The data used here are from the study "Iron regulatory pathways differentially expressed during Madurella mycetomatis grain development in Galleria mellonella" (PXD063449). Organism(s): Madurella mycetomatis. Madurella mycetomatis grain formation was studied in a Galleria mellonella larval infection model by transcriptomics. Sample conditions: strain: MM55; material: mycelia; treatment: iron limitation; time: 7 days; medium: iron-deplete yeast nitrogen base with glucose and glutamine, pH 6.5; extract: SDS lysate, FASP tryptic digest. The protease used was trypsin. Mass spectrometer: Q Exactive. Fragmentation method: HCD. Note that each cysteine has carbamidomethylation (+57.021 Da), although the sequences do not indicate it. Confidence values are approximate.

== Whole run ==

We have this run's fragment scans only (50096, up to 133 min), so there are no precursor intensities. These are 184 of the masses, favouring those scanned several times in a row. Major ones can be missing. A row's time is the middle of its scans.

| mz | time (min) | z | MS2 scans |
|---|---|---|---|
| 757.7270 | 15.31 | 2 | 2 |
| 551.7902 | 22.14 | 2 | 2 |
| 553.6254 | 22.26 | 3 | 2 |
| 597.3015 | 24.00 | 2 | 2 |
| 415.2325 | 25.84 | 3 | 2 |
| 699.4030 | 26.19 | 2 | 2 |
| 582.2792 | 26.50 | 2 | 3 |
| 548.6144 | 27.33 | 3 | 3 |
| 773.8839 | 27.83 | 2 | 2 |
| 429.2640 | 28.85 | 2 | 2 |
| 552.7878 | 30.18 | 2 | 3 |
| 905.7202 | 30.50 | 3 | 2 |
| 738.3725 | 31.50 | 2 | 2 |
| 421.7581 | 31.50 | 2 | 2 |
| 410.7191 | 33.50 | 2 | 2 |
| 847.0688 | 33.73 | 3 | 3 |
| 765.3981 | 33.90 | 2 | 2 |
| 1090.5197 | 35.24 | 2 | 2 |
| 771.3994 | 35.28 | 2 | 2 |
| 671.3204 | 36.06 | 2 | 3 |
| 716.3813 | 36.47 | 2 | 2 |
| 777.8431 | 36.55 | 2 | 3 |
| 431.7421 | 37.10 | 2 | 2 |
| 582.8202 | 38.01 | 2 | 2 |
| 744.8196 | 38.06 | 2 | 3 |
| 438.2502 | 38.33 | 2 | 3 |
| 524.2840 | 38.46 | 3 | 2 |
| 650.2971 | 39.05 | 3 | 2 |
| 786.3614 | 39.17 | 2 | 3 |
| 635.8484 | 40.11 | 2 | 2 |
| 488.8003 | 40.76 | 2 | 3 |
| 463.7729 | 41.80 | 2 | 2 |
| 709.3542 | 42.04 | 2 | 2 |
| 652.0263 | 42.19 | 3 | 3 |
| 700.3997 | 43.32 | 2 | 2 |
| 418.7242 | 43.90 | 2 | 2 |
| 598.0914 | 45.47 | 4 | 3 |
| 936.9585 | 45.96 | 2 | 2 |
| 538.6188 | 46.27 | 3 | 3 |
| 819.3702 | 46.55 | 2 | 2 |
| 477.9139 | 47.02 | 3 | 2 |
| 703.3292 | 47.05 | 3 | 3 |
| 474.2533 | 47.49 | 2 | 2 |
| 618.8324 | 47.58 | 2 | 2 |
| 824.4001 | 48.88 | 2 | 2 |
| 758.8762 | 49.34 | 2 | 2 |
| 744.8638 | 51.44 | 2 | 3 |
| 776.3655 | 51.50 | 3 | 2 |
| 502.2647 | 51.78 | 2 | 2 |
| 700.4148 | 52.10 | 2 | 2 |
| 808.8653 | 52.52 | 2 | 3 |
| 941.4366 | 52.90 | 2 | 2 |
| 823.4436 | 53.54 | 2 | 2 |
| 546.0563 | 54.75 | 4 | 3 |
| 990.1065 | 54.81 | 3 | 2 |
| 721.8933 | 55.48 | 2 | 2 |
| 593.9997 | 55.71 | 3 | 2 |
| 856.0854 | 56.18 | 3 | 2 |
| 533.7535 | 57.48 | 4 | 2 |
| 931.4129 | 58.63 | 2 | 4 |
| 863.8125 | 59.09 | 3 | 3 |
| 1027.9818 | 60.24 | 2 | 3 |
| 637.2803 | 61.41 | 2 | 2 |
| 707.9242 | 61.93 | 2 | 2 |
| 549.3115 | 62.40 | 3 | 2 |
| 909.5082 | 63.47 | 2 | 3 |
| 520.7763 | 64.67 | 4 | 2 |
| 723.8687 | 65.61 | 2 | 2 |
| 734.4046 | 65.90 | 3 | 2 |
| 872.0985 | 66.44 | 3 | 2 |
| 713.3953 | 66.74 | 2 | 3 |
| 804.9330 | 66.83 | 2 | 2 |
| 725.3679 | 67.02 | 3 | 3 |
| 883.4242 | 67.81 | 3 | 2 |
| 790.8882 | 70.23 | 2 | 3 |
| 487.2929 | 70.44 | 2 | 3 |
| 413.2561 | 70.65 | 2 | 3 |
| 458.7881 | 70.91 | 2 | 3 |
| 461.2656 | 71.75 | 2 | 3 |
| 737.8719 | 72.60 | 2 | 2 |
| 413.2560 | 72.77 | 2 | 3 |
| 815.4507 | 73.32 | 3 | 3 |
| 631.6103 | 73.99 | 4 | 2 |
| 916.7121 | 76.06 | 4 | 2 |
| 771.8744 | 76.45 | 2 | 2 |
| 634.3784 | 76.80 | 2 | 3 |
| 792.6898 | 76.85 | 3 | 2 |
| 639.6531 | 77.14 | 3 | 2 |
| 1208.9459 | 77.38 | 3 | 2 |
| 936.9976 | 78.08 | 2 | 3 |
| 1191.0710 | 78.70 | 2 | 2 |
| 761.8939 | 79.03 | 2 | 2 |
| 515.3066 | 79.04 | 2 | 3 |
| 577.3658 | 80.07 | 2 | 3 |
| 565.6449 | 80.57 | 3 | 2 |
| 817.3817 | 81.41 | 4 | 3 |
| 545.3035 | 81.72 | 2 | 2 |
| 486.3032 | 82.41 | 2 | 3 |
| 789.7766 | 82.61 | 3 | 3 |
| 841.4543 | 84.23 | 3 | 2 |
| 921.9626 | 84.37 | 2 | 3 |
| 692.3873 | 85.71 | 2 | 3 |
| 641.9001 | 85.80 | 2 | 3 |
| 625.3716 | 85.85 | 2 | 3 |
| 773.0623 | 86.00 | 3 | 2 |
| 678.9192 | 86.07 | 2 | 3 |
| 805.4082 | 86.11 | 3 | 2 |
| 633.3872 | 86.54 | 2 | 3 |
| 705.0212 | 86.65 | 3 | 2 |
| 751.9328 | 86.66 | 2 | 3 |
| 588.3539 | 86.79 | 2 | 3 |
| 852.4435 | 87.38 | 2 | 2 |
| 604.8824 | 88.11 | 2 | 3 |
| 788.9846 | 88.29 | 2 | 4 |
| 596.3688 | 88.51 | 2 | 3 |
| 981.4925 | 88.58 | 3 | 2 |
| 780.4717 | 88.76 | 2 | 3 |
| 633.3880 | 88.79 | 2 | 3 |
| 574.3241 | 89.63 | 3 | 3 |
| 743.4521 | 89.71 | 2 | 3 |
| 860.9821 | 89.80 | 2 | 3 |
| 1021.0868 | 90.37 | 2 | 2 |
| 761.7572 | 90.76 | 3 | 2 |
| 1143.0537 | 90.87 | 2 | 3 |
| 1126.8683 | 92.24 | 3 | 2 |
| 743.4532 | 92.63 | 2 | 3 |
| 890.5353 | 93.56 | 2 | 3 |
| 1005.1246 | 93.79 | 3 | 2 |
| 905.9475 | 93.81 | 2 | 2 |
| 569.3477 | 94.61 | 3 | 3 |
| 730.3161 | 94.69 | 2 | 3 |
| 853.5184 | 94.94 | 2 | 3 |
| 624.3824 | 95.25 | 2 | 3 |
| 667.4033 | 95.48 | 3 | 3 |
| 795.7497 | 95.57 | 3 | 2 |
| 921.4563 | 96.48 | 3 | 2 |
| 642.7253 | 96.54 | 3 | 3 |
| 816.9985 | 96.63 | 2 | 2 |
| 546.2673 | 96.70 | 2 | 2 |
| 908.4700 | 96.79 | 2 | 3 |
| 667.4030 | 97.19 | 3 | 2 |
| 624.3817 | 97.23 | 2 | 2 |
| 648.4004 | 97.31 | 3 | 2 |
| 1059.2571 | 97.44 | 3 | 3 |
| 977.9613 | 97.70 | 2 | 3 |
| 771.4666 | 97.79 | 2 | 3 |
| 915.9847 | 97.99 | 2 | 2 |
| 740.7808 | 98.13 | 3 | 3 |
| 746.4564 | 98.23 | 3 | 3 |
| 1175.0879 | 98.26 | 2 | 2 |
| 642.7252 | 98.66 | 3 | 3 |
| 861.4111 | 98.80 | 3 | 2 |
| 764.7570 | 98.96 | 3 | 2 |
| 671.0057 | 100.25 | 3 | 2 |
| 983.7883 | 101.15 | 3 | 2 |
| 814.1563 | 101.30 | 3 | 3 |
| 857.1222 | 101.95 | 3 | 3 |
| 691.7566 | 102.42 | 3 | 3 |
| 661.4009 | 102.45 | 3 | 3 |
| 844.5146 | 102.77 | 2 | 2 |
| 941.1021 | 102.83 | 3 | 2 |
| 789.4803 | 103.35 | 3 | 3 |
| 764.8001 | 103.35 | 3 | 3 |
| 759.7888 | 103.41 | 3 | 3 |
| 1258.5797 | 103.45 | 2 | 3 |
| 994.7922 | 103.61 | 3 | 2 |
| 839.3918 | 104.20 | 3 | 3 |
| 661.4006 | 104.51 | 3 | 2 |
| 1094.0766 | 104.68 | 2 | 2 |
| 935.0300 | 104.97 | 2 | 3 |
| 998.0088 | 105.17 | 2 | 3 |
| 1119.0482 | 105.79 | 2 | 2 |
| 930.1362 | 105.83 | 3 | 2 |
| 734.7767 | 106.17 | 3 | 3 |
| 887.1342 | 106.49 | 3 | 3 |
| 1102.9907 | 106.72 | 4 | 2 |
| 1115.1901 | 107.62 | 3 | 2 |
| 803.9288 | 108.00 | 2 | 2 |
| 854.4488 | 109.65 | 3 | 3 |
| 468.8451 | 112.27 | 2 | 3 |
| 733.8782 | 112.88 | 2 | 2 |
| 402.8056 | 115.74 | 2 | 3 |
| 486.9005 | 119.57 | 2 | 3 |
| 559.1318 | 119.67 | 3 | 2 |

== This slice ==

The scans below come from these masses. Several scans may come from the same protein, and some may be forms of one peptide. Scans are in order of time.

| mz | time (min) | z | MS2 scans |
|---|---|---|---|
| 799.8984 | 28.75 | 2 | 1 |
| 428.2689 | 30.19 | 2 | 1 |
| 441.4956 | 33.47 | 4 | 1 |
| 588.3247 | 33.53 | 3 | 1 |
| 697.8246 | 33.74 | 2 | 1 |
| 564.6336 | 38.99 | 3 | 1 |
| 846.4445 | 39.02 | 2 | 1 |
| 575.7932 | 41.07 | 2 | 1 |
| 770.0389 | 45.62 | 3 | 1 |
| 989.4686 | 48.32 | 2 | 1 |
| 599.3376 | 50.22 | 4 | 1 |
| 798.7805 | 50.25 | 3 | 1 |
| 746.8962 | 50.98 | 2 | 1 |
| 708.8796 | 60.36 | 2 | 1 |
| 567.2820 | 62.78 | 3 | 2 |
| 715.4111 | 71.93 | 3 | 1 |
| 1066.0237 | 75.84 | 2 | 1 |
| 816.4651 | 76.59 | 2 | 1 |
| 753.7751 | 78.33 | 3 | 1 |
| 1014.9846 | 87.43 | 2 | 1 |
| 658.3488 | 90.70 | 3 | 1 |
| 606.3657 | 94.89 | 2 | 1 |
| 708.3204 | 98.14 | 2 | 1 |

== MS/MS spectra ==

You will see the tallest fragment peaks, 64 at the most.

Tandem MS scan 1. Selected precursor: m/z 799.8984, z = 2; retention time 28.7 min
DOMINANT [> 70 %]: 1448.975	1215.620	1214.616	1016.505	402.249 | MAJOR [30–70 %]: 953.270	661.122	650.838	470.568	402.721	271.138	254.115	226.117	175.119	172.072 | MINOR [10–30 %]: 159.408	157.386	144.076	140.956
Best hit: NGVNPTGGLSANDNIR, probability 90%
Source protein: ATP citrate synthase (MMYC01_202379, A0A175W850)
Peak labels:
| m/z | ion |
|---|---|
| 175.119 | y1+ |
| 402.249 | y3+ |
| 1016.505 | y10+ |
| 1214.616 | y12+ |
| 172.072 | b2+ |
| 271.138 | b3+ |
| 254.115 | b3-NH3+ |
| 144.076 | a2+ |
| 1215.620 | y12+ iso1 |

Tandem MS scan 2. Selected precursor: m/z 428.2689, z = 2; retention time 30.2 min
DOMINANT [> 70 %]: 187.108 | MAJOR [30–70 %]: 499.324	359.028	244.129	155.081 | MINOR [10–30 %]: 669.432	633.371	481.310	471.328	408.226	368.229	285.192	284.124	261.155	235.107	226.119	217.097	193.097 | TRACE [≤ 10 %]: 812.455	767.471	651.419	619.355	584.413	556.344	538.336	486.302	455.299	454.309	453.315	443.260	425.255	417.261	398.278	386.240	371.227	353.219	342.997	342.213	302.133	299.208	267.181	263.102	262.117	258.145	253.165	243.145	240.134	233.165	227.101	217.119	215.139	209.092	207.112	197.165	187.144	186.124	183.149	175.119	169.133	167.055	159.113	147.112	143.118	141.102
Best hit: KGVTIIGPA, probability 99%
Source protein: ATP citrate synthase (MMYC01_202379, A0A175W850)
Peak labels:
| m/z | ion |
|---|---|
| 187.108 | y2+ |
| 244.129 | y3+ |
| 186.124 | b2+ |
| 285.192 | b3+ |
| 386.240 | b4+ |
| 499.324 | b5+ |
| 669.432 | b7+ |
| 226.119 | y3-H2O+ |
| 267.181 | b3-H2O+ |
| 368.229 | b4-H2O+ |
| 481.310 | b5-H2O+ |
| 651.419 | b7-H2O+ |
| 471.328 | a5+ |
| 240.134 | internal GVT-H2O |
| 258.145 | internal GVT |
| 371.227 | internal GVTI |

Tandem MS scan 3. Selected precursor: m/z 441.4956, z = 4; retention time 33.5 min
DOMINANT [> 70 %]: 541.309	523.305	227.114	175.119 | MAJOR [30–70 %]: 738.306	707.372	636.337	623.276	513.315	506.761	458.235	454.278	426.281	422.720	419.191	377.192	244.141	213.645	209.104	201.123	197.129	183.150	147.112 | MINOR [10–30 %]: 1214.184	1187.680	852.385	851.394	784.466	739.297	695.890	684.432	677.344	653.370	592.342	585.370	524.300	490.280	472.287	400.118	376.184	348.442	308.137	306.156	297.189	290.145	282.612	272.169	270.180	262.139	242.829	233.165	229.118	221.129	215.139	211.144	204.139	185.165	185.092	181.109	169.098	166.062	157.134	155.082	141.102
Best hit: SRPLSPLPAHALFNDK, probability 99%
Source protein: ATP citrate synthase (MMYC01_202379, A0A175W850)
Peak labels:
| m/z | ion |
|---|---|
| 147.112 | y1+ |
| 262.139 | y2+ |
| 376.184 | y3+ |
| 636.337 | y5+ |
| 707.372 | y6+ |
| 422.720 | y7++ |
| 458.235 | y8++ |
| 506.761 | y9++ |
| 244.141 | b2+ |
| 454.278 | b4+ |
| 541.309 | b5+ |
| 227.114 | b2-NH3+ |
| 523.305 | b5-H2O+ |
| 426.281 | a4+ |
| 513.315 | a5+ |
| 306.156 | internal PAH |
| 377.192 | internal PAHA |
| 490.280 | internal PAHAL |

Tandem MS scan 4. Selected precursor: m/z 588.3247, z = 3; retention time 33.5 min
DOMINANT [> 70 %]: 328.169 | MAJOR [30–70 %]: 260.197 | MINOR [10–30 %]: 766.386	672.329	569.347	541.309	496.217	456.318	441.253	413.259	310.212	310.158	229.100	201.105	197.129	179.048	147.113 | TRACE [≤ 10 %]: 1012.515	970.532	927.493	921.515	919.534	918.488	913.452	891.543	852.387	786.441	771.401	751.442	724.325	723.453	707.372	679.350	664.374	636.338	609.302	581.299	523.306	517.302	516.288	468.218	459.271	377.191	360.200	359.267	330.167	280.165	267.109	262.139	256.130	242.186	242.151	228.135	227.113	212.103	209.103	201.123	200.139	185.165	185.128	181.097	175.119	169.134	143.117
Same neutral mass as scan 3, at another charge and at about the same time. The peaks in common include scan 3's b5+, y1+, y2+, y5+ and y6+.
Best hit: SRPLSPLPAHALFNDK, probability 90%
Source protein: ATP citrate synthase (MMYC01_202379, A0A175W850)
Peak labels:
| m/z | ion |
|---|---|
| 147.113 | y1+ |
| 262.139 | y2+ |
| 636.338 | y5+ |
| 707.372 | y6+ |
| 1012.515 | y9+ |
| 541.309 | b5+ |
| 751.442 | b7+ |
| 919.534 | b9+ |
| 310.158 | y5-NH3++ |
| 227.113 | b2-NH3+ |
| 723.453 | a7+ |
| 891.543 | a9+ |

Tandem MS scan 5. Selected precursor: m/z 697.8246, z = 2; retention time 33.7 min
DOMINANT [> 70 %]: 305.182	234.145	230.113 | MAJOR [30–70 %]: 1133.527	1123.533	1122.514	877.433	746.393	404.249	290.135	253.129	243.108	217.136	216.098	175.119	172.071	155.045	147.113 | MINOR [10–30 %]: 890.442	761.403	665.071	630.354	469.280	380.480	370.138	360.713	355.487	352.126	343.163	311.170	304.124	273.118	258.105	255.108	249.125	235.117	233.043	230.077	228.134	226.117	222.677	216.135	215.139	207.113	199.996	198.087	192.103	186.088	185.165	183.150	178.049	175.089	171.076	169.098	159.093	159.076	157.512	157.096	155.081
Best hit: GNTGGMMDNIVASK, probability 99%
Source protein: ATP citrate synthase (MMYC01_202379, A0A175W850)
Peak labels:
| m/z | ion |
|---|---|
| 147.113 | y1+ |
| 234.145 | y2+ |
| 305.182 | y3+ |
| 404.249 | y4+ |
| 746.393 | y7+ |
| 877.433 | y8+ |
| 1122.514 | y11+ |
| 172.071 | b2+ |
| 273.118 | b3+ |
| 216.135 | y2-H2O+ |
| 155.045 | b2-NH3+ |
| 255.108 | b3-H2O+ |
| 370.138 | b5-NH3+ |
| 198.087 | internal TGG-H2O |
| 216.098 | internal TGG |
| 343.163 | internal DNI |

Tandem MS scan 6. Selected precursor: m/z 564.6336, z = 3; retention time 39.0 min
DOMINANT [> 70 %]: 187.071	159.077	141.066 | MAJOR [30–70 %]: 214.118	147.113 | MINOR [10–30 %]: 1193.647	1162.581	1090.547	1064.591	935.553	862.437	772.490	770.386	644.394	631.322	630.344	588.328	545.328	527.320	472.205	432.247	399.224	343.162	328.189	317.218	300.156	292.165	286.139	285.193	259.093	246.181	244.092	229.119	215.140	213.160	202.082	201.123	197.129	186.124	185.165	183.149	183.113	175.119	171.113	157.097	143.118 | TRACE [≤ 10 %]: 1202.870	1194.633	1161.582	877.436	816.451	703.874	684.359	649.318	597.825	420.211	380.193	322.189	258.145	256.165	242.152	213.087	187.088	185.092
Best hit: GEVGGVEEYKVIDAVK, probability 99%
Source protein: ATP citrate synthase (MMYC01_202379, A0A175W850)
Peak labels:
| m/z | ion |
|---|---|
| 147.113 | y1+ |
| 246.181 | y2+ |
| 317.218 | y3+ |
| 432.247 | y4+ |
| 545.328 | y5+ |
| 644.394 | y6+ |
| 772.490 | y7+ |
| 935.553 | y8+ |
| 1064.591 | y9+ |
| 1193.647 | y10+ |
| 703.874 | y13++ |
| 187.071 | b2+ |
| 286.139 | b3+ |
| 343.162 | b4+ |
| 527.320 | y5-H2O+ |
| 588.328 | y10-H2O++ |
| 159.077 | a2+ |
| 258.145 | a3+ |
| 143.118 | internal AV-CO |
| 157.097 | internal VG |
| 171.113 | internal AV |
| 185.165 | internal VI-CO |
| 201.123 | internal EV-CO |
| 213.160 | internal VI |
| 214.118 | internal VGG |
| 229.119 | internal EV |
| 259.093 | internal EE |
| 292.165 | internal YK |
| 300.156 | internal IDA |
| 399.224 | internal VIDA |

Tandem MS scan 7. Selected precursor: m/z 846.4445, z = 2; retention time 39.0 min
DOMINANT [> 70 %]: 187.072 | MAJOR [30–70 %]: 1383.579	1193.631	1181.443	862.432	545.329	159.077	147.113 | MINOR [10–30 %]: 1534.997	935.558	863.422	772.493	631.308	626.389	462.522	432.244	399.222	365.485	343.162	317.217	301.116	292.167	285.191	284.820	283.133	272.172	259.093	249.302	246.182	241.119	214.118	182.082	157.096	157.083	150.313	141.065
The same neutral mass as scan 6, in a different charge state and at about the same time. The peaks in common include that scan's y1+, y2+, y3+, y4+, y5+, y7+, y8+ and y10+.
Best hit: GEVGGVEEYKVIDAVK, probability 99%
Source protein: ATP citrate synthase (MMYC01_202379, A0A175W850)
Peak labels:
| m/z | ion |
|---|---|
| 147.113 | y1+ |
| 246.182 | y2+ |
| 317.217 | y3+ |
| 432.244 | y4+ |
| 545.329 | y5+ |
| 772.493 | y7+ |
| 935.558 | y8+ |
| 1193.631 | y10+ |
| 187.072 | b2+ |
| 343.162 | b4+ |
| 626.389 | y6-H2O+ |
| 159.077 | a2+ |
| 157.096 | internal VG |
| 214.118 | internal VGG |
| 259.093 | internal EE |
| 292.167 | internal YK |
| 399.222 | internal VIDA |

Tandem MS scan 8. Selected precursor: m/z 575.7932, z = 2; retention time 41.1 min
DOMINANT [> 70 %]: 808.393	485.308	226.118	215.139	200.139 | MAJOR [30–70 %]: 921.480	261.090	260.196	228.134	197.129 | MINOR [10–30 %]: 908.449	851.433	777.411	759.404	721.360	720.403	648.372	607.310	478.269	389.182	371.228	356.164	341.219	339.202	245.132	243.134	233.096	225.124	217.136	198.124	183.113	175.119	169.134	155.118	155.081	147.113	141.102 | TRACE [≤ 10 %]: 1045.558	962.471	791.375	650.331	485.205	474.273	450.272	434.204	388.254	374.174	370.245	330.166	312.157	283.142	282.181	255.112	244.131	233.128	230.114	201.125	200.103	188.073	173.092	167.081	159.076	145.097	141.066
Best hit: ELMEYPQIK, probability 99%
Source protein: ATP citrate synthase (MMYC01_202379, A0A175W850)
Peak labels:
| m/z | ion |
|---|---|
| 147.113 | y1+ |
| 260.196 | y2+ |
| 388.254 | y3+ |
| 485.308 | y4+ |
| 648.372 | y5+ |
| 777.411 | y6+ |
| 908.449 | y7+ |
| 243.134 | b2+ |
| 374.174 | b3+ |
| 370.245 | y3-H2O+ |
| 371.228 | y3-NH3+ |
| 759.404 | y6-H2O+ |
| 225.124 | b2-H2O+ |
| 356.164 | b3-H2O+ |
| 485.205 | b4-H2O+ |
| 215.139 | a2+ |
| 339.202 | internal PQI |
| 389.182 | internal YPQ |

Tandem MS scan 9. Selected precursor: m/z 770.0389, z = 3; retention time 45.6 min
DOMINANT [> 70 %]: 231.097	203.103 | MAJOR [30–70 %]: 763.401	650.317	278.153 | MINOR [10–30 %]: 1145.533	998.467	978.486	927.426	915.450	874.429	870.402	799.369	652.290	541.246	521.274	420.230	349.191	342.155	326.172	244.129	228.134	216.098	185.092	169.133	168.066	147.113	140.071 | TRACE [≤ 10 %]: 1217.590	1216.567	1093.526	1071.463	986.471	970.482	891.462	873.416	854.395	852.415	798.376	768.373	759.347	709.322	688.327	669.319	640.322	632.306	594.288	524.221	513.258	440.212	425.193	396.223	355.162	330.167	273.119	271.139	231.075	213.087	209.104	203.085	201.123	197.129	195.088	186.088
Best hit: TEVQFGHAGAFANSQLETAAMK, probability 99%
Source protein: ATP citrate synthase (MMYC01_202379, A0A175W850)
Peak labels:
| m/z | ion |
|---|---|
| 147.113 | y1+ |
| 278.153 | y2+ |
| 349.191 | y3+ |
| 420.230 | y4+ |
| 521.274 | y5+ |
| 650.317 | y6+ |
| 763.401 | y7+ |
| 891.462 | y8+ |
| 978.486 | y9+ |
| 852.415 | y17++ |
| 231.097 | b2+ |
| 330.167 | b3+ |
| 799.369 | b7+ |
| 870.402 | b8+ |
| 927.426 | b9+ |
| 998.467 | b10+ |
| 1145.533 | b11+ |
| 1216.567 | b12+ |
| 709.322 | b14++ |
| 632.306 | y6-H2O+ |
| 874.429 | y8-NH3+ |
| 213.087 | b2-H2O+ |
| 440.212 | b4-H2O+ |
| 203.103 | a2+ |
| 186.088 | internal AN |
| 195.088 | internal GH |
| 203.085 | internal AM |
| 209.104 | internal HA |
| 216.098 | internal SQ |
| 228.134 | internal VQ |
| 244.129 | internal TAA |
| 273.119 | internal ANS |
| 342.155 | internal FGH |

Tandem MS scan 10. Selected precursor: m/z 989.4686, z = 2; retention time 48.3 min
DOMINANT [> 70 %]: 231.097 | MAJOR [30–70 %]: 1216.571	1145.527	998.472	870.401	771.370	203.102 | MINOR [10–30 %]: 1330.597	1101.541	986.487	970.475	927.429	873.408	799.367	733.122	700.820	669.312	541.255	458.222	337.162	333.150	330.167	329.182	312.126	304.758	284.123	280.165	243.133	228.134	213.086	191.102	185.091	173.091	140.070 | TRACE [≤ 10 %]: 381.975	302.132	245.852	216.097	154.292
Against scan 9, this peptide measures about 330.17 Da lighter. Shared peaks include that scan's b2+, b3+, b7+, b8+, b9+, b10+, b11+ and b12+. Shifted by that mass: that scan's y5+ to 191.102 (y2+ here).
Best hit: TEVQFGHAGAFANSQLETA, probability 99%
Source protein: ATP citrate synthase (MMYC01_202379, A0A175W850)
Peak labels:
| m/z | ion |
|---|---|
| 191.102 | y2+ |
| 231.097 | b2+ |
| 330.167 | b3+ |
| 458.222 | b4+ |
| 799.367 | b7+ |
| 870.401 | b8+ |
| 927.429 | b9+ |
| 998.472 | b10+ |
| 1145.527 | b11+ |
| 1216.571 | b12+ |
| 1330.597 | b13+ |
| 173.091 | y2-H2O+ |
| 302.132 | y3-H2O+ |
| 213.086 | b2-H2O+ |
| 700.820 | b14-NH3++ |
| 203.102 | a2+ |
| 970.475 | a10+ |
| 216.097 | internal SQ |
| 228.134 | internal VQ |
| 243.133 | internal LE |
| 329.182 | internal SQL |
| 337.162 | internal HAGA |

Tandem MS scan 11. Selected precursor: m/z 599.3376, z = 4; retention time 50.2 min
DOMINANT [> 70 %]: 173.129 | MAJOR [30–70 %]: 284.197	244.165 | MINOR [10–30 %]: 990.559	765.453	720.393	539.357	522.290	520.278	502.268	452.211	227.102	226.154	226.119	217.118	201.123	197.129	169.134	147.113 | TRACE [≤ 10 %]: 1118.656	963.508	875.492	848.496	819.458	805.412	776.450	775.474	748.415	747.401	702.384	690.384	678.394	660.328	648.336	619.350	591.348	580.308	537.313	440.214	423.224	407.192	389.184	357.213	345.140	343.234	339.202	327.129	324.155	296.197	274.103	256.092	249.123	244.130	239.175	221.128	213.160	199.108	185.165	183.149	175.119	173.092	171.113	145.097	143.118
Best hit: SLYDKLVADGTIKPQPEPVVPK, probability 90%
Source protein: ATP citrate synthase (MMYC01_202379, A0A175W850)
Peak labels:
| m/z | ion |
|---|---|
| 147.113 | y1+ |
| 244.165 | y2+ |
| 343.234 | y3+ |
| 539.357 | y5+ |
| 765.453 | y7+ |
| 990.559 | y9+ |
| 1118.656 | y10+ |
| 201.123 | b2+ |
| 720.393 | b6+ |
| 819.458 | b7+ |
| 226.154 | y2-H2O+ |
| 875.492 | y8-H2O+ |
| 702.384 | b6-H2O+ |
| 173.129 | a2+ |
| 143.118 | internal VA-CO |
| 169.134 | internal PV-CO |
| 171.113 | internal VA |
| 185.165 | internal LV-CO |
| 197.129 | internal PV |
| 199.108 | internal PE-CO |
| 213.160 | internal LV |
| 226.119 | internal PQ |
| 227.102 | internal PE |
| 244.130 | internal DK |
| 256.092 | internal DGT-H2O |
| 274.103 | internal DGT |
| 284.197 | internal LVA |
| 296.197 | internal PVV |
| 324.155 | internal PEP |
| 345.140 | internal ADGT |
| 357.213 | internal DKL |
| 407.192 | internal YDK |
| 423.224 | internal PEPV |
| 452.211 | internal PQPE |
| 520.278 | internal LYDK |
| 522.290 | internal PEPVV |
| 648.336 | internal PQPEPV |

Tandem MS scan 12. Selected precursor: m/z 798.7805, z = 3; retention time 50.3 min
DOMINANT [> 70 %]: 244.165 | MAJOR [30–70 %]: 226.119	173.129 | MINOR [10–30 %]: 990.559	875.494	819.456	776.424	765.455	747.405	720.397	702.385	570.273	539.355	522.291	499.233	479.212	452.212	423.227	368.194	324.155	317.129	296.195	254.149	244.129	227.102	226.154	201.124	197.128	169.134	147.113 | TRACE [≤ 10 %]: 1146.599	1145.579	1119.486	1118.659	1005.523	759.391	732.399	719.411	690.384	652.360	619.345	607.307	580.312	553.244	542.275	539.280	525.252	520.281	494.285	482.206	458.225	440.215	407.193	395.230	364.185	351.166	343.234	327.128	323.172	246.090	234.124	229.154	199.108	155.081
Same neutral mass as scan 11, in a different charge state and at about the same time. The peaks in common include scan 11's b7+, y1+, y2+, y3+, y5+, y7+, y9+ and y10+.
Best hit: SLYDKLVADGTIKPQPEPVVPK, probability 99%
Source protein: ATP citrate synthase (MMYC01_202379, A0A175W850)
Peak labels:
| m/z | ion |
|---|---|
| 147.113 | y1+ |
| 244.165 | y2+ |
| 343.234 | y3+ |
| 539.355 | y5+ |
| 765.455 | y7+ |
| 990.559 | y9+ |
| 1118.659 | y10+ |
| 201.124 | b2+ |
| 364.185 | b3+ |
| 479.212 | b4+ |
| 607.307 | b5+ |
| 720.397 | b6+ |
| 819.456 | b7+ |
| 1005.523 | b9+ |
| 226.154 | y2-H2O+ |
| 875.494 | y8-H2O+ |
| 702.385 | b6-H2O+ |
| 1145.579 | b11-H2O+ |
| 173.129 | a2+ |
| 169.134 | internal PV-CO |
| 197.128 | internal PV |
| 199.108 | internal PE-CO |
| 226.119 | internal PQ |
| 227.102 | internal PE |
| 244.129 | internal DK |
| 296.195 | internal PVV |
| 323.172 | internal PQP |
| 324.155 | internal PEP |
| 407.193 | internal YDK |
| 423.227 | internal PEPV |
| 452.212 | internal PQPE |
| 522.291 | internal PEPVV |
| 619.345 | internal PEPVVP |

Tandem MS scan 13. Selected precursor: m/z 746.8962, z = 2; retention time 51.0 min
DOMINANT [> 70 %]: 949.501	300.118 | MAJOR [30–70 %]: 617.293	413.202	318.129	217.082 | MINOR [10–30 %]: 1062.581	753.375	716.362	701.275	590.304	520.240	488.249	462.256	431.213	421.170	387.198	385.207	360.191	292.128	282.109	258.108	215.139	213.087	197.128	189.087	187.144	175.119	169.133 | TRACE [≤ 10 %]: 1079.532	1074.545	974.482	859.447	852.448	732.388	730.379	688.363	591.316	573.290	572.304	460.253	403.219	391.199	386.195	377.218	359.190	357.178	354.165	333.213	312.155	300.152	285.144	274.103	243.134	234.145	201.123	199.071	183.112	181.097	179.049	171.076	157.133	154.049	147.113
Best hit: SETLLPVYQEVSK, probability 99%
Source protein: ATP citrate synthase (MMYC01_202379, A0A175W850)
Peak labels:
| m/z | ion |
|---|---|
| 147.113 | y1+ |
| 234.145 | y2+ |
| 333.213 | y3+ |
| 462.256 | y4+ |
| 753.375 | y6+ |
| 852.448 | y7+ |
| 949.501 | y8+ |
| 1062.581 | y9+ |
| 217.082 | b2+ |
| 318.129 | b3+ |
| 431.213 | b4+ |
| 572.304 | y5-H2O+ |
| 573.290 | y5-NH3+ |
| 199.071 | b2-H2O+ |
| 300.118 | b3-H2O+ |
| 413.202 | b4-H2O+ |
| 189.087 | a2+ |
| 403.219 | a4+ |
| 169.133 | internal PV-CO |
| 187.144 | internal TL-CO |
| 197.128 | internal PV |
| 215.139 | internal TL |
| 258.108 | internal QE |
| 292.128 | internal YQ |
| 357.178 | internal QEV |
| 360.191 | internal PVY |
| 391.199 | internal VYQ |
| 421.170 | internal YQE |
| 488.249 | internal PVYQ |
| 520.240 | internal VYQE |
| 617.293 | internal PVYQE |
| 716.362 | internal PVYQEV |

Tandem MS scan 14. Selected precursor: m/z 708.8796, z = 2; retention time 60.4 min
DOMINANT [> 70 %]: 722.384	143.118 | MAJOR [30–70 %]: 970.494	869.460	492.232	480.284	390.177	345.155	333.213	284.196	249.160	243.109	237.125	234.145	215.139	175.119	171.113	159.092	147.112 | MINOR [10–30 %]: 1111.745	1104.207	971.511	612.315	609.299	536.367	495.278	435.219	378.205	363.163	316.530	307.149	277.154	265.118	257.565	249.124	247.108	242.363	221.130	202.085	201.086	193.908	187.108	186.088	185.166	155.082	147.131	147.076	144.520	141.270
Best hit: GIIYTFGGQFVSK, probability 99%
Source protein: ATP citrate synthase (MMYC01_202379, A0A175W850)
Peak labels:
| m/z | ion |
|---|---|
| 147.112 | y1+ |
| 234.145 | y2+ |
| 333.213 | y3+ |
| 480.284 | y4+ |
| 722.384 | y7+ |
| 869.460 | y8+ |
| 970.494 | y9+ |
| 171.113 | b2+ |
| 284.196 | b3+ |
| 143.118 | a2+ |
| 243.109 | internal GGQ |
| 378.205 | internal IYT |
| 390.177 | internal FGGQ |

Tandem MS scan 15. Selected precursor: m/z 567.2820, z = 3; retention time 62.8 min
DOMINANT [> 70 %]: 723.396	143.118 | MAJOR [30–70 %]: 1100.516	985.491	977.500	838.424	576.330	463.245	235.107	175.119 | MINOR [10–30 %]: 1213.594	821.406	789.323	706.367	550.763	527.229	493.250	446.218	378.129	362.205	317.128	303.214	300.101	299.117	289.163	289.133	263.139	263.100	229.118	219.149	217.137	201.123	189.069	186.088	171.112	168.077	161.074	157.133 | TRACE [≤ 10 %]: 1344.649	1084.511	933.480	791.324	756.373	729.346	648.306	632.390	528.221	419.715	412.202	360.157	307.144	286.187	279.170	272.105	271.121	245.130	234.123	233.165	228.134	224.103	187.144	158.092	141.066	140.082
Best hit: AVQGMLDFDFICKR, probability 99%
Source protein: ATP citrate synthase (MMYC01_202379, A0A175W850)
Peak labels:
| m/z | ion |
|---|---|
| 175.119 | y1+ |
| 303.214 | y2+ |
| 463.245 | y3+ |
| 576.330 | y4+ |
| 723.396 | y5+ |
| 362.205 | y5++ |
| 838.424 | y6+ |
| 419.715 | y6++ |
| 985.491 | y7+ |
| 493.250 | y7++ |
| 1100.516 | y8+ |
| 550.763 | y8++ |
| 1213.594 | y9+ |
| 1344.649 | y10+ |
| 171.112 | b2+ |
| 158.092 | y1-NH3+ |
| 286.187 | y2-NH3+ |
| 446.218 | y3-NH3+ |
| 706.367 | y5-NH3+ |
| 143.118 | a2+ |
| 161.074 | internal GM-CO |
| 186.088 | internal QG |
| 189.069 | internal GM |
| 201.123 | internal LD-CO |
| 217.137 | internal ML-CO |
| 228.134 | internal VQ |
| 229.118 | internal LD |
| 245.130 | internal ML |
| 289.133 | internal CK |
| 317.128 | internal QGM |
| 360.157 | internal MLD |
| 378.129 | internal DFD |

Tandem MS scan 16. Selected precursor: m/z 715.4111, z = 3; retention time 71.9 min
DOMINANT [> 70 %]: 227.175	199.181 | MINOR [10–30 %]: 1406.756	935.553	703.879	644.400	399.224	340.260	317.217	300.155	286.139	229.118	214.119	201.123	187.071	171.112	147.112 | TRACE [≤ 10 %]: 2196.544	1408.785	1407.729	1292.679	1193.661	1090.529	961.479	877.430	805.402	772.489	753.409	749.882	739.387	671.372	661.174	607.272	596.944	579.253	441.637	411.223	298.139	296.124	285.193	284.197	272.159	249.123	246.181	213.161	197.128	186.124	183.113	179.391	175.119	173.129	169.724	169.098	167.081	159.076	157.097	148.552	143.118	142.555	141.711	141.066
Compared with scan 6, the neutral mass is about 452.33 Da heavier. Recurring here: that scan's y1+, y2+, y3+, y6+, y7+, y8+, y10+ and y13++.
Best hit: LLLLGEVGGVEEYKVIDAVK, probability 99%
Source protein: ATP citrate synthase (MMYC01_202379, A0A175W850)
Peak labels:
| m/z | ion |
|---|---|
| 147.112 | y1+ |
| 246.181 | y2+ |
| 317.217 | y3+ |
| 644.400 | y6+ |
| 772.489 | y7+ |
| 935.553 | y8+ |
| 1193.661 | y10+ |
| 1406.756 | y13+ |
| 703.879 | y13++ |
| 753.409 | y14++ |
| 227.175 | b2+ |
| 340.260 | b3+ |
| 199.181 | a2+ |
| 143.118 | internal LG-CO |
| 157.097 | internal VG |
| 159.076 | internal GE-CO |
| 171.112 | internal LG |
| 187.071 | internal GE |
| 201.123 | internal EV-CO |
| 213.161 | internal VI |
| 214.119 | internal VGG |
| 229.118 | internal EV |
| 284.197 | internal LLG |
| 286.139 | internal GEV |
| 300.155 | internal LGE |
| 399.224 | internal LGEV |

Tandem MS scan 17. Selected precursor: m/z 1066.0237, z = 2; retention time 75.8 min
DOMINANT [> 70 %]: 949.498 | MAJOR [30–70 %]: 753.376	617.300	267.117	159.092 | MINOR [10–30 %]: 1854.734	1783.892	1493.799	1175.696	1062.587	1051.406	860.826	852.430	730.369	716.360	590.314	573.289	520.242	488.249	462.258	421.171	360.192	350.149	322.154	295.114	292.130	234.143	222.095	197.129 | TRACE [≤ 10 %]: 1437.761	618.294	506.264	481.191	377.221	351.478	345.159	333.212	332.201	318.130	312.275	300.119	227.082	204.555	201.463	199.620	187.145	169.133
Against scan 13, this peptide measures about 638.25 Da heavier. Recurring here: scan 13's y2+, y3+, y4+, y6+, y7+, y8+ and y9+.
Best hit: MYWGTSETLLPVYQEVSK, probability 99%
Source protein: ATP citrate synthase (MMYC01_202379, A0A175W850)
Peak labels:
| m/z | ion |
|---|---|
| 234.143 | y2+ |
| 333.212 | y3+ |
| 462.258 | y4+ |
| 590.314 | y5+ |
| 753.376 | y6+ |
| 852.430 | y7+ |
| 949.498 | y8+ |
| 1062.587 | y9+ |
| 295.114 | b2+ |
| 481.191 | b3+ |
| 573.289 | y5-NH3+ |
| 267.117 | a2+ |
| 169.133 | internal PV-CO |
| 197.129 | internal PV |
| 292.130 | internal YQ |
| 300.119 | internal TSE-H2O |
| 318.130 | internal TSE |
| 322.154 | internal YW-CO |
| 350.149 | internal YW |
| 360.192 | internal PVY |
| 421.171 | internal YQE |
| 488.249 | internal PVYQ |
| 520.242 | internal VYQE |
| 716.360 | internal PVYQEV |
| 159.092 | immonium W |

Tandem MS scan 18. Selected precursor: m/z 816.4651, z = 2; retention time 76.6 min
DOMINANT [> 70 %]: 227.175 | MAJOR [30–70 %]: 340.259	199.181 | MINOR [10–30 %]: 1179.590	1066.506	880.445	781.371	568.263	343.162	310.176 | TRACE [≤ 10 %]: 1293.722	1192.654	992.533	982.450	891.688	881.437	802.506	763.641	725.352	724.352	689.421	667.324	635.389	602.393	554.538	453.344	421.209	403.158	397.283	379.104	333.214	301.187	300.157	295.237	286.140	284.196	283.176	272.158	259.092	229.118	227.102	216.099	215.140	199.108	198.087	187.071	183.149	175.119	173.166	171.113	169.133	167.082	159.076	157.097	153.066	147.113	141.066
Best hit: ILLLLGEVGGVEEYK, probability 99%
Source protein: ATP citrate synthase (MMYC01_202379, A0A175W850)
Peak labels:
| m/z | ion |
|---|---|
| 147.113 | y1+ |
| 310.176 | y2+ |
| 568.263 | y4+ |
| 667.324 | y5+ |
| 724.352 | y6+ |
| 781.371 | y7+ |
| 880.445 | y8+ |
| 1066.506 | y10+ |
| 1179.590 | y11+ |
| 227.175 | b2+ |
| 340.259 | b3+ |
| 453.344 | b4+ |
| 421.209 | y3-H2O+ |
| 199.181 | a2+ |
| 157.097 | internal VG |
| 159.076 | internal GE-CO |
| 171.113 | internal LG |
| 187.071 | internal GE |
| 229.118 | internal EV |
| 259.092 | internal EE |
| 284.196 | internal LLG |
| 286.140 | internal GEV |
| 300.157 | internal LGE |
| 343.162 | internal GEVG |
| 397.283 | internal LLLG |

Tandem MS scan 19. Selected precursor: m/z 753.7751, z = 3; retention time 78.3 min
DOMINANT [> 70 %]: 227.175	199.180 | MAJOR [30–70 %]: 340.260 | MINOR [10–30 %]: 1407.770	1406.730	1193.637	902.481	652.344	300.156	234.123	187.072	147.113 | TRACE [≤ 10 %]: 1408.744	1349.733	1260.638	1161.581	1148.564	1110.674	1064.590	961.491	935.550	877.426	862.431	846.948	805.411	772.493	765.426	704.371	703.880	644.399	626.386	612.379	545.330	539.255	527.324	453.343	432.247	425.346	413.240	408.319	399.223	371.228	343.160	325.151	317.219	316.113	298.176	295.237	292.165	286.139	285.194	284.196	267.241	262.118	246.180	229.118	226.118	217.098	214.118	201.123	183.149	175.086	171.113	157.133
Best hit: ILLLLGEVGGVEEYKVIDAVK as its M+2 isotope, probability 99%
Source protein: ATP citrate synthase (MMYC01_202379, A0A175W850)
Peak labels:
| m/z | ion |
|---|---|
| 147.113 | y1+ |
| 246.180 | y2+ |
| 317.219 | y3+ |
| 432.247 | y4+ |
| 545.330 | y5+ |
| 644.399 | y6+ |
| 772.493 | y7+ |
| 935.550 | y8+ |
| 1064.590 | y9+ |
| 1193.637 | y10+ |
| 1349.733 | y12+ |
| 703.880 | y13++ |
| 227.175 | b2+ |
| 340.260 | b3+ |
| 453.343 | b4+ |
| 527.324 | y5-H2O+ |
| 626.386 | y6-H2O+ |
| 199.180 | a2+ |
| 425.346 | a4+ |
| 171.113 | internal LG |
| 187.072 | internal GE |
| 201.123 | internal EV-CO |
| 214.118 | internal VGG |
| 229.118 | internal EV |
| 284.196 | internal LLG |
| 286.139 | internal GEV |
| 292.165 | internal YK |
| 300.156 | internal LGE |
| 343.160 | internal GEVG |
| 399.223 | internal LGEV |
| 413.240 | internal LLGE |

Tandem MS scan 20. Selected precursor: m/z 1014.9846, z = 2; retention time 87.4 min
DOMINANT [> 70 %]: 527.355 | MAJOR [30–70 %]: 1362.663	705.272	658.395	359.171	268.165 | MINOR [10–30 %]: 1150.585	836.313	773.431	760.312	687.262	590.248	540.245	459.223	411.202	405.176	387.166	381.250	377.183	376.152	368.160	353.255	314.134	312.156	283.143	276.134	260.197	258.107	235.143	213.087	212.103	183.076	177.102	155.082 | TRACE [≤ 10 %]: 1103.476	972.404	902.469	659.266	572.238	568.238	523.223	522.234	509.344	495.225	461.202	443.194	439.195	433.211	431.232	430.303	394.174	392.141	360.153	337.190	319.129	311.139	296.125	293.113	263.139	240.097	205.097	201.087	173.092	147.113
Best hit: EAGFYVPDTFEDMPGLLK, probability 99%
Source protein: ATP citrate synthase (MMYC01_202379, A0A175W850)
Peak labels:
| m/z | ion |
|---|---|
| 147.113 | y1+ |
| 260.197 | y2+ |
| 430.303 | y4+ |
| 527.355 | y5+ |
| 658.395 | y6+ |
| 773.431 | y7+ |
| 902.469 | y8+ |
| 1150.585 | y10+ |
| 1362.663 | y12+ |
| 201.087 | b2+ |
| 258.107 | b3+ |
| 405.176 | b4+ |
| 568.238 | b5+ |
| 183.076 | b2-H2O+ |
| 240.097 | b3-H2O+ |
| 387.166 | b4-H2O+ |
| 173.092 | a2+ |
| 377.183 | a4+ |
| 540.245 | a5+ |
| 268.165 | internal PGL |
| 276.134 | internal AGF |
| 296.125 | internal PDT-H2O |
| 312.156 | internal VPD |
| 314.134 | internal PDT |
| 368.160 | internal GFY |
| 381.250 | internal PGLL |
| 439.195 | internal AGFY |
| 461.202 | internal PDTF |
| 590.248 | internal PDTFE |
| 705.272 | internal PDTFED |

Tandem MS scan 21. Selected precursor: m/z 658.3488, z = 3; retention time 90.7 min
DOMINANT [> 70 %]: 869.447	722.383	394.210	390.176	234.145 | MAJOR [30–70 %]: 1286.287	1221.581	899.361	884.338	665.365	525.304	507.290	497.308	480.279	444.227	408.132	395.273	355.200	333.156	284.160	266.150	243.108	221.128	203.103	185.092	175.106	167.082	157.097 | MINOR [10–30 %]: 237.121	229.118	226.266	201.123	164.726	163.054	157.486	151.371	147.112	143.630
Compared with scan 14, the neutral mass is about 556.28 Da heavier. Shared peaks include that scan's y1+, y2+, y4+, y7+ and y8+.
Best hit: TTPSVAGIIYTFGGQFVSK, probability 90%
Source protein: ATP citrate synthase (MMYC01_202379, A0A175W850)
Peak labels:
| m/z | ion |
|---|---|
| 147.112 | y1+ |
| 234.145 | y2+ |
| 480.279 | y4+ |
| 665.365 | y6+ |
| 722.383 | y7+ |
| 869.447 | y8+ |
| 203.103 | b2+ |
| 185.092 | b2-H2O+ |
| 175.106 | a2+ |
| 243.108 | internal GGQ |
| 266.150 | internal PSV-H2O |
| 284.160 | internal PSV |
| 333.156 | internal GQF |
| 355.200 | internal PSVA |
| 390.176 | internal FGGQ |
| 525.304 | internal PSVAGI |

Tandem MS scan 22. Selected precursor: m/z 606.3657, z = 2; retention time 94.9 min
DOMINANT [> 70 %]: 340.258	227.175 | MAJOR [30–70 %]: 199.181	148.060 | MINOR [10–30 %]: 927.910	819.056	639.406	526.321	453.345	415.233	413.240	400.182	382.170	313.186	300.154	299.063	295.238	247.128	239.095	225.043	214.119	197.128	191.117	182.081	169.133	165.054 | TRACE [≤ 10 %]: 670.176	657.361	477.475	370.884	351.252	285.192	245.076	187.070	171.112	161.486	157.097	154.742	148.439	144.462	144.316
Compared with scan 18, the neutral mass is about 420.20 Da lighter. Recurring here: scan 18's b2+, b3+ and b4+. Shifted by that mass: scan 18's y4+ to 148.060 (y1+ here), y5+ to 247.128 (y2+ here).
Best hit: ILLLLGEVGGVE, probability 75%
Source protein: ATP citrate synthase (MMYC01_202379, A0A175W850), if the peptide is right
Peak labels:
| m/z | ion |
|---|---|
| 148.060 | y1+ |
| 247.128 | y2+ |
| 227.175 | b2+ |
| 340.258 | b3+ |
| 453.345 | b4+ |
| 199.181 | a2+ |
| 157.097 | internal VG |
| 171.112 | internal LG |
| 187.070 | internal GE |
| 214.119 | internal VGG |
| 300.154 | internal LGE |
| 313.186 | internal VGGV |
| 413.240 | internal LLGE |

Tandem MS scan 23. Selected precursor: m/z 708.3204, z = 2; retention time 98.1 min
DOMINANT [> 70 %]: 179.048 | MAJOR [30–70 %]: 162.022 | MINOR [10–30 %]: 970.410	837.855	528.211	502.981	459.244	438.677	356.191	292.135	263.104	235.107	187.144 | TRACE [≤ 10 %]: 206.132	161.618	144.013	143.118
Best hit: AVQGMLDFDFIC, probability 90%
Source protein: ATP citrate synthase (MMYC01_202379, A0A175W850)
Peak labels:
| m/z | ion |
|---|---|
| 179.048 | y1+ |
| 292.135 | y2+ |
| 356.191 | b4+ |
| 143.118 | a2+ |
| 235.107 | internal DF-CO |
| 263.104 | internal DF |

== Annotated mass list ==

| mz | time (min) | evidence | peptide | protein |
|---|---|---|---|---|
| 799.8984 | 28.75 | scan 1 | NGVNPTGGLSANDNIR | ATP citrate synthase (A0A175W850) |
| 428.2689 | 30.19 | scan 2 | KGVTIIGPA | ATP citrate synthase (A0A175W850) |
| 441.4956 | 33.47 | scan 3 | SRPLSPLPAHALFNDK | ATP citrate synthase (A0A175W850) |
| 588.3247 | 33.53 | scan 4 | SRPLSPLPAHALFNDK | ATP citrate synthase (A0A175W850) |
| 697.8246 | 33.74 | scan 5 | GNTGGMMDNIVASK | ATP citrate synthase (A0A175W850) |
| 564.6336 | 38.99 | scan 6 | GEVGGVEEYKVIDAVK | ATP citrate synthase (A0A175W850) |
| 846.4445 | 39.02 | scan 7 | GEVGGVEEYKVIDAVK | ATP citrate synthase (A0A175W850) |
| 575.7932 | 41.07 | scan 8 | ELMEYPQIK | ATP citrate synthase (A0A175W850) |
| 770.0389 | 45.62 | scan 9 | TEVQFGHAGAFANSQLETAAMK | ATP citrate synthase (A0A175W850) |
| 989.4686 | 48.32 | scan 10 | TEVQFGHAGAFANSQLETA | ATP citrate synthase (A0A175W850) |
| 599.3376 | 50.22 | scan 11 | SLYDKLVADGTIKPQPEPVVPK | ATP citrate synthase (A0A175W850) |
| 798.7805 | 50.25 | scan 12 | SLYDKLVADGTIKPQPEPVVPK | ATP citrate synthase (A0A175W850) |
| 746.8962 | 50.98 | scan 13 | SETLLPVYQEVSK | ATP citrate synthase (A0A175W850) |
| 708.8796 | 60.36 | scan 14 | GIIYTFGGQFVSK | ATP citrate synthase (A0A175W850) |
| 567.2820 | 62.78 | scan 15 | AVQGMLDFDFICKR | ATP citrate synthase (A0A175W850) |
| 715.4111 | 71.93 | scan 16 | LLLLGEVGGVEEYKVIDAVK | ATP citrate synthase (A0A175W850) |
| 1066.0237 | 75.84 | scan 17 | MYWGTSETLLPVYQEVSK | ATP citrate synthase (A0A175W850) |
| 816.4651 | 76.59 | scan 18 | ILLLLGEVGGVEEYK | ATP citrate synthase (A0A175W850) |
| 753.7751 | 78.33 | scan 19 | ILLLLGEVGGVEEYKVIDAVK as its M+2 isotope | ATP citrate synthase (A0A175W850) |
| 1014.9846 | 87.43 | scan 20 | EAGFYVPDTFEDMPGLLK | ATP citrate synthase (A0A175W850) |
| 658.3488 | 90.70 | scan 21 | TTPSVAGIIYTFGGQFVSK | ATP citrate synthase (A0A175W850) |
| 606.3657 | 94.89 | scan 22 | ILLLLGEVGGVE (uncertain) | ATP citrate synthase (A0A175W850), if the peptide is right |
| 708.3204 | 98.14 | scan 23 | AVQGMLDFDFIC | ATP citrate synthase (A0A175W850) |

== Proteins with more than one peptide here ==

- Scans 1, 2, 3, 4, 5, 6, 7, 8, 9, 10, 11, 12, 13, 14, 15, 16, 17, 18, 19, 20, 21 and 23: 19 peptides of ATP citrate synthase (MMYC01_202379, A0A175W850). These scans cover residues 10-25, 31-46, 58-108, 134-142, 166-174, 187-200, 262-282, 304-325 and 331-370 of its 664 residues. Scan 22 may belong here too.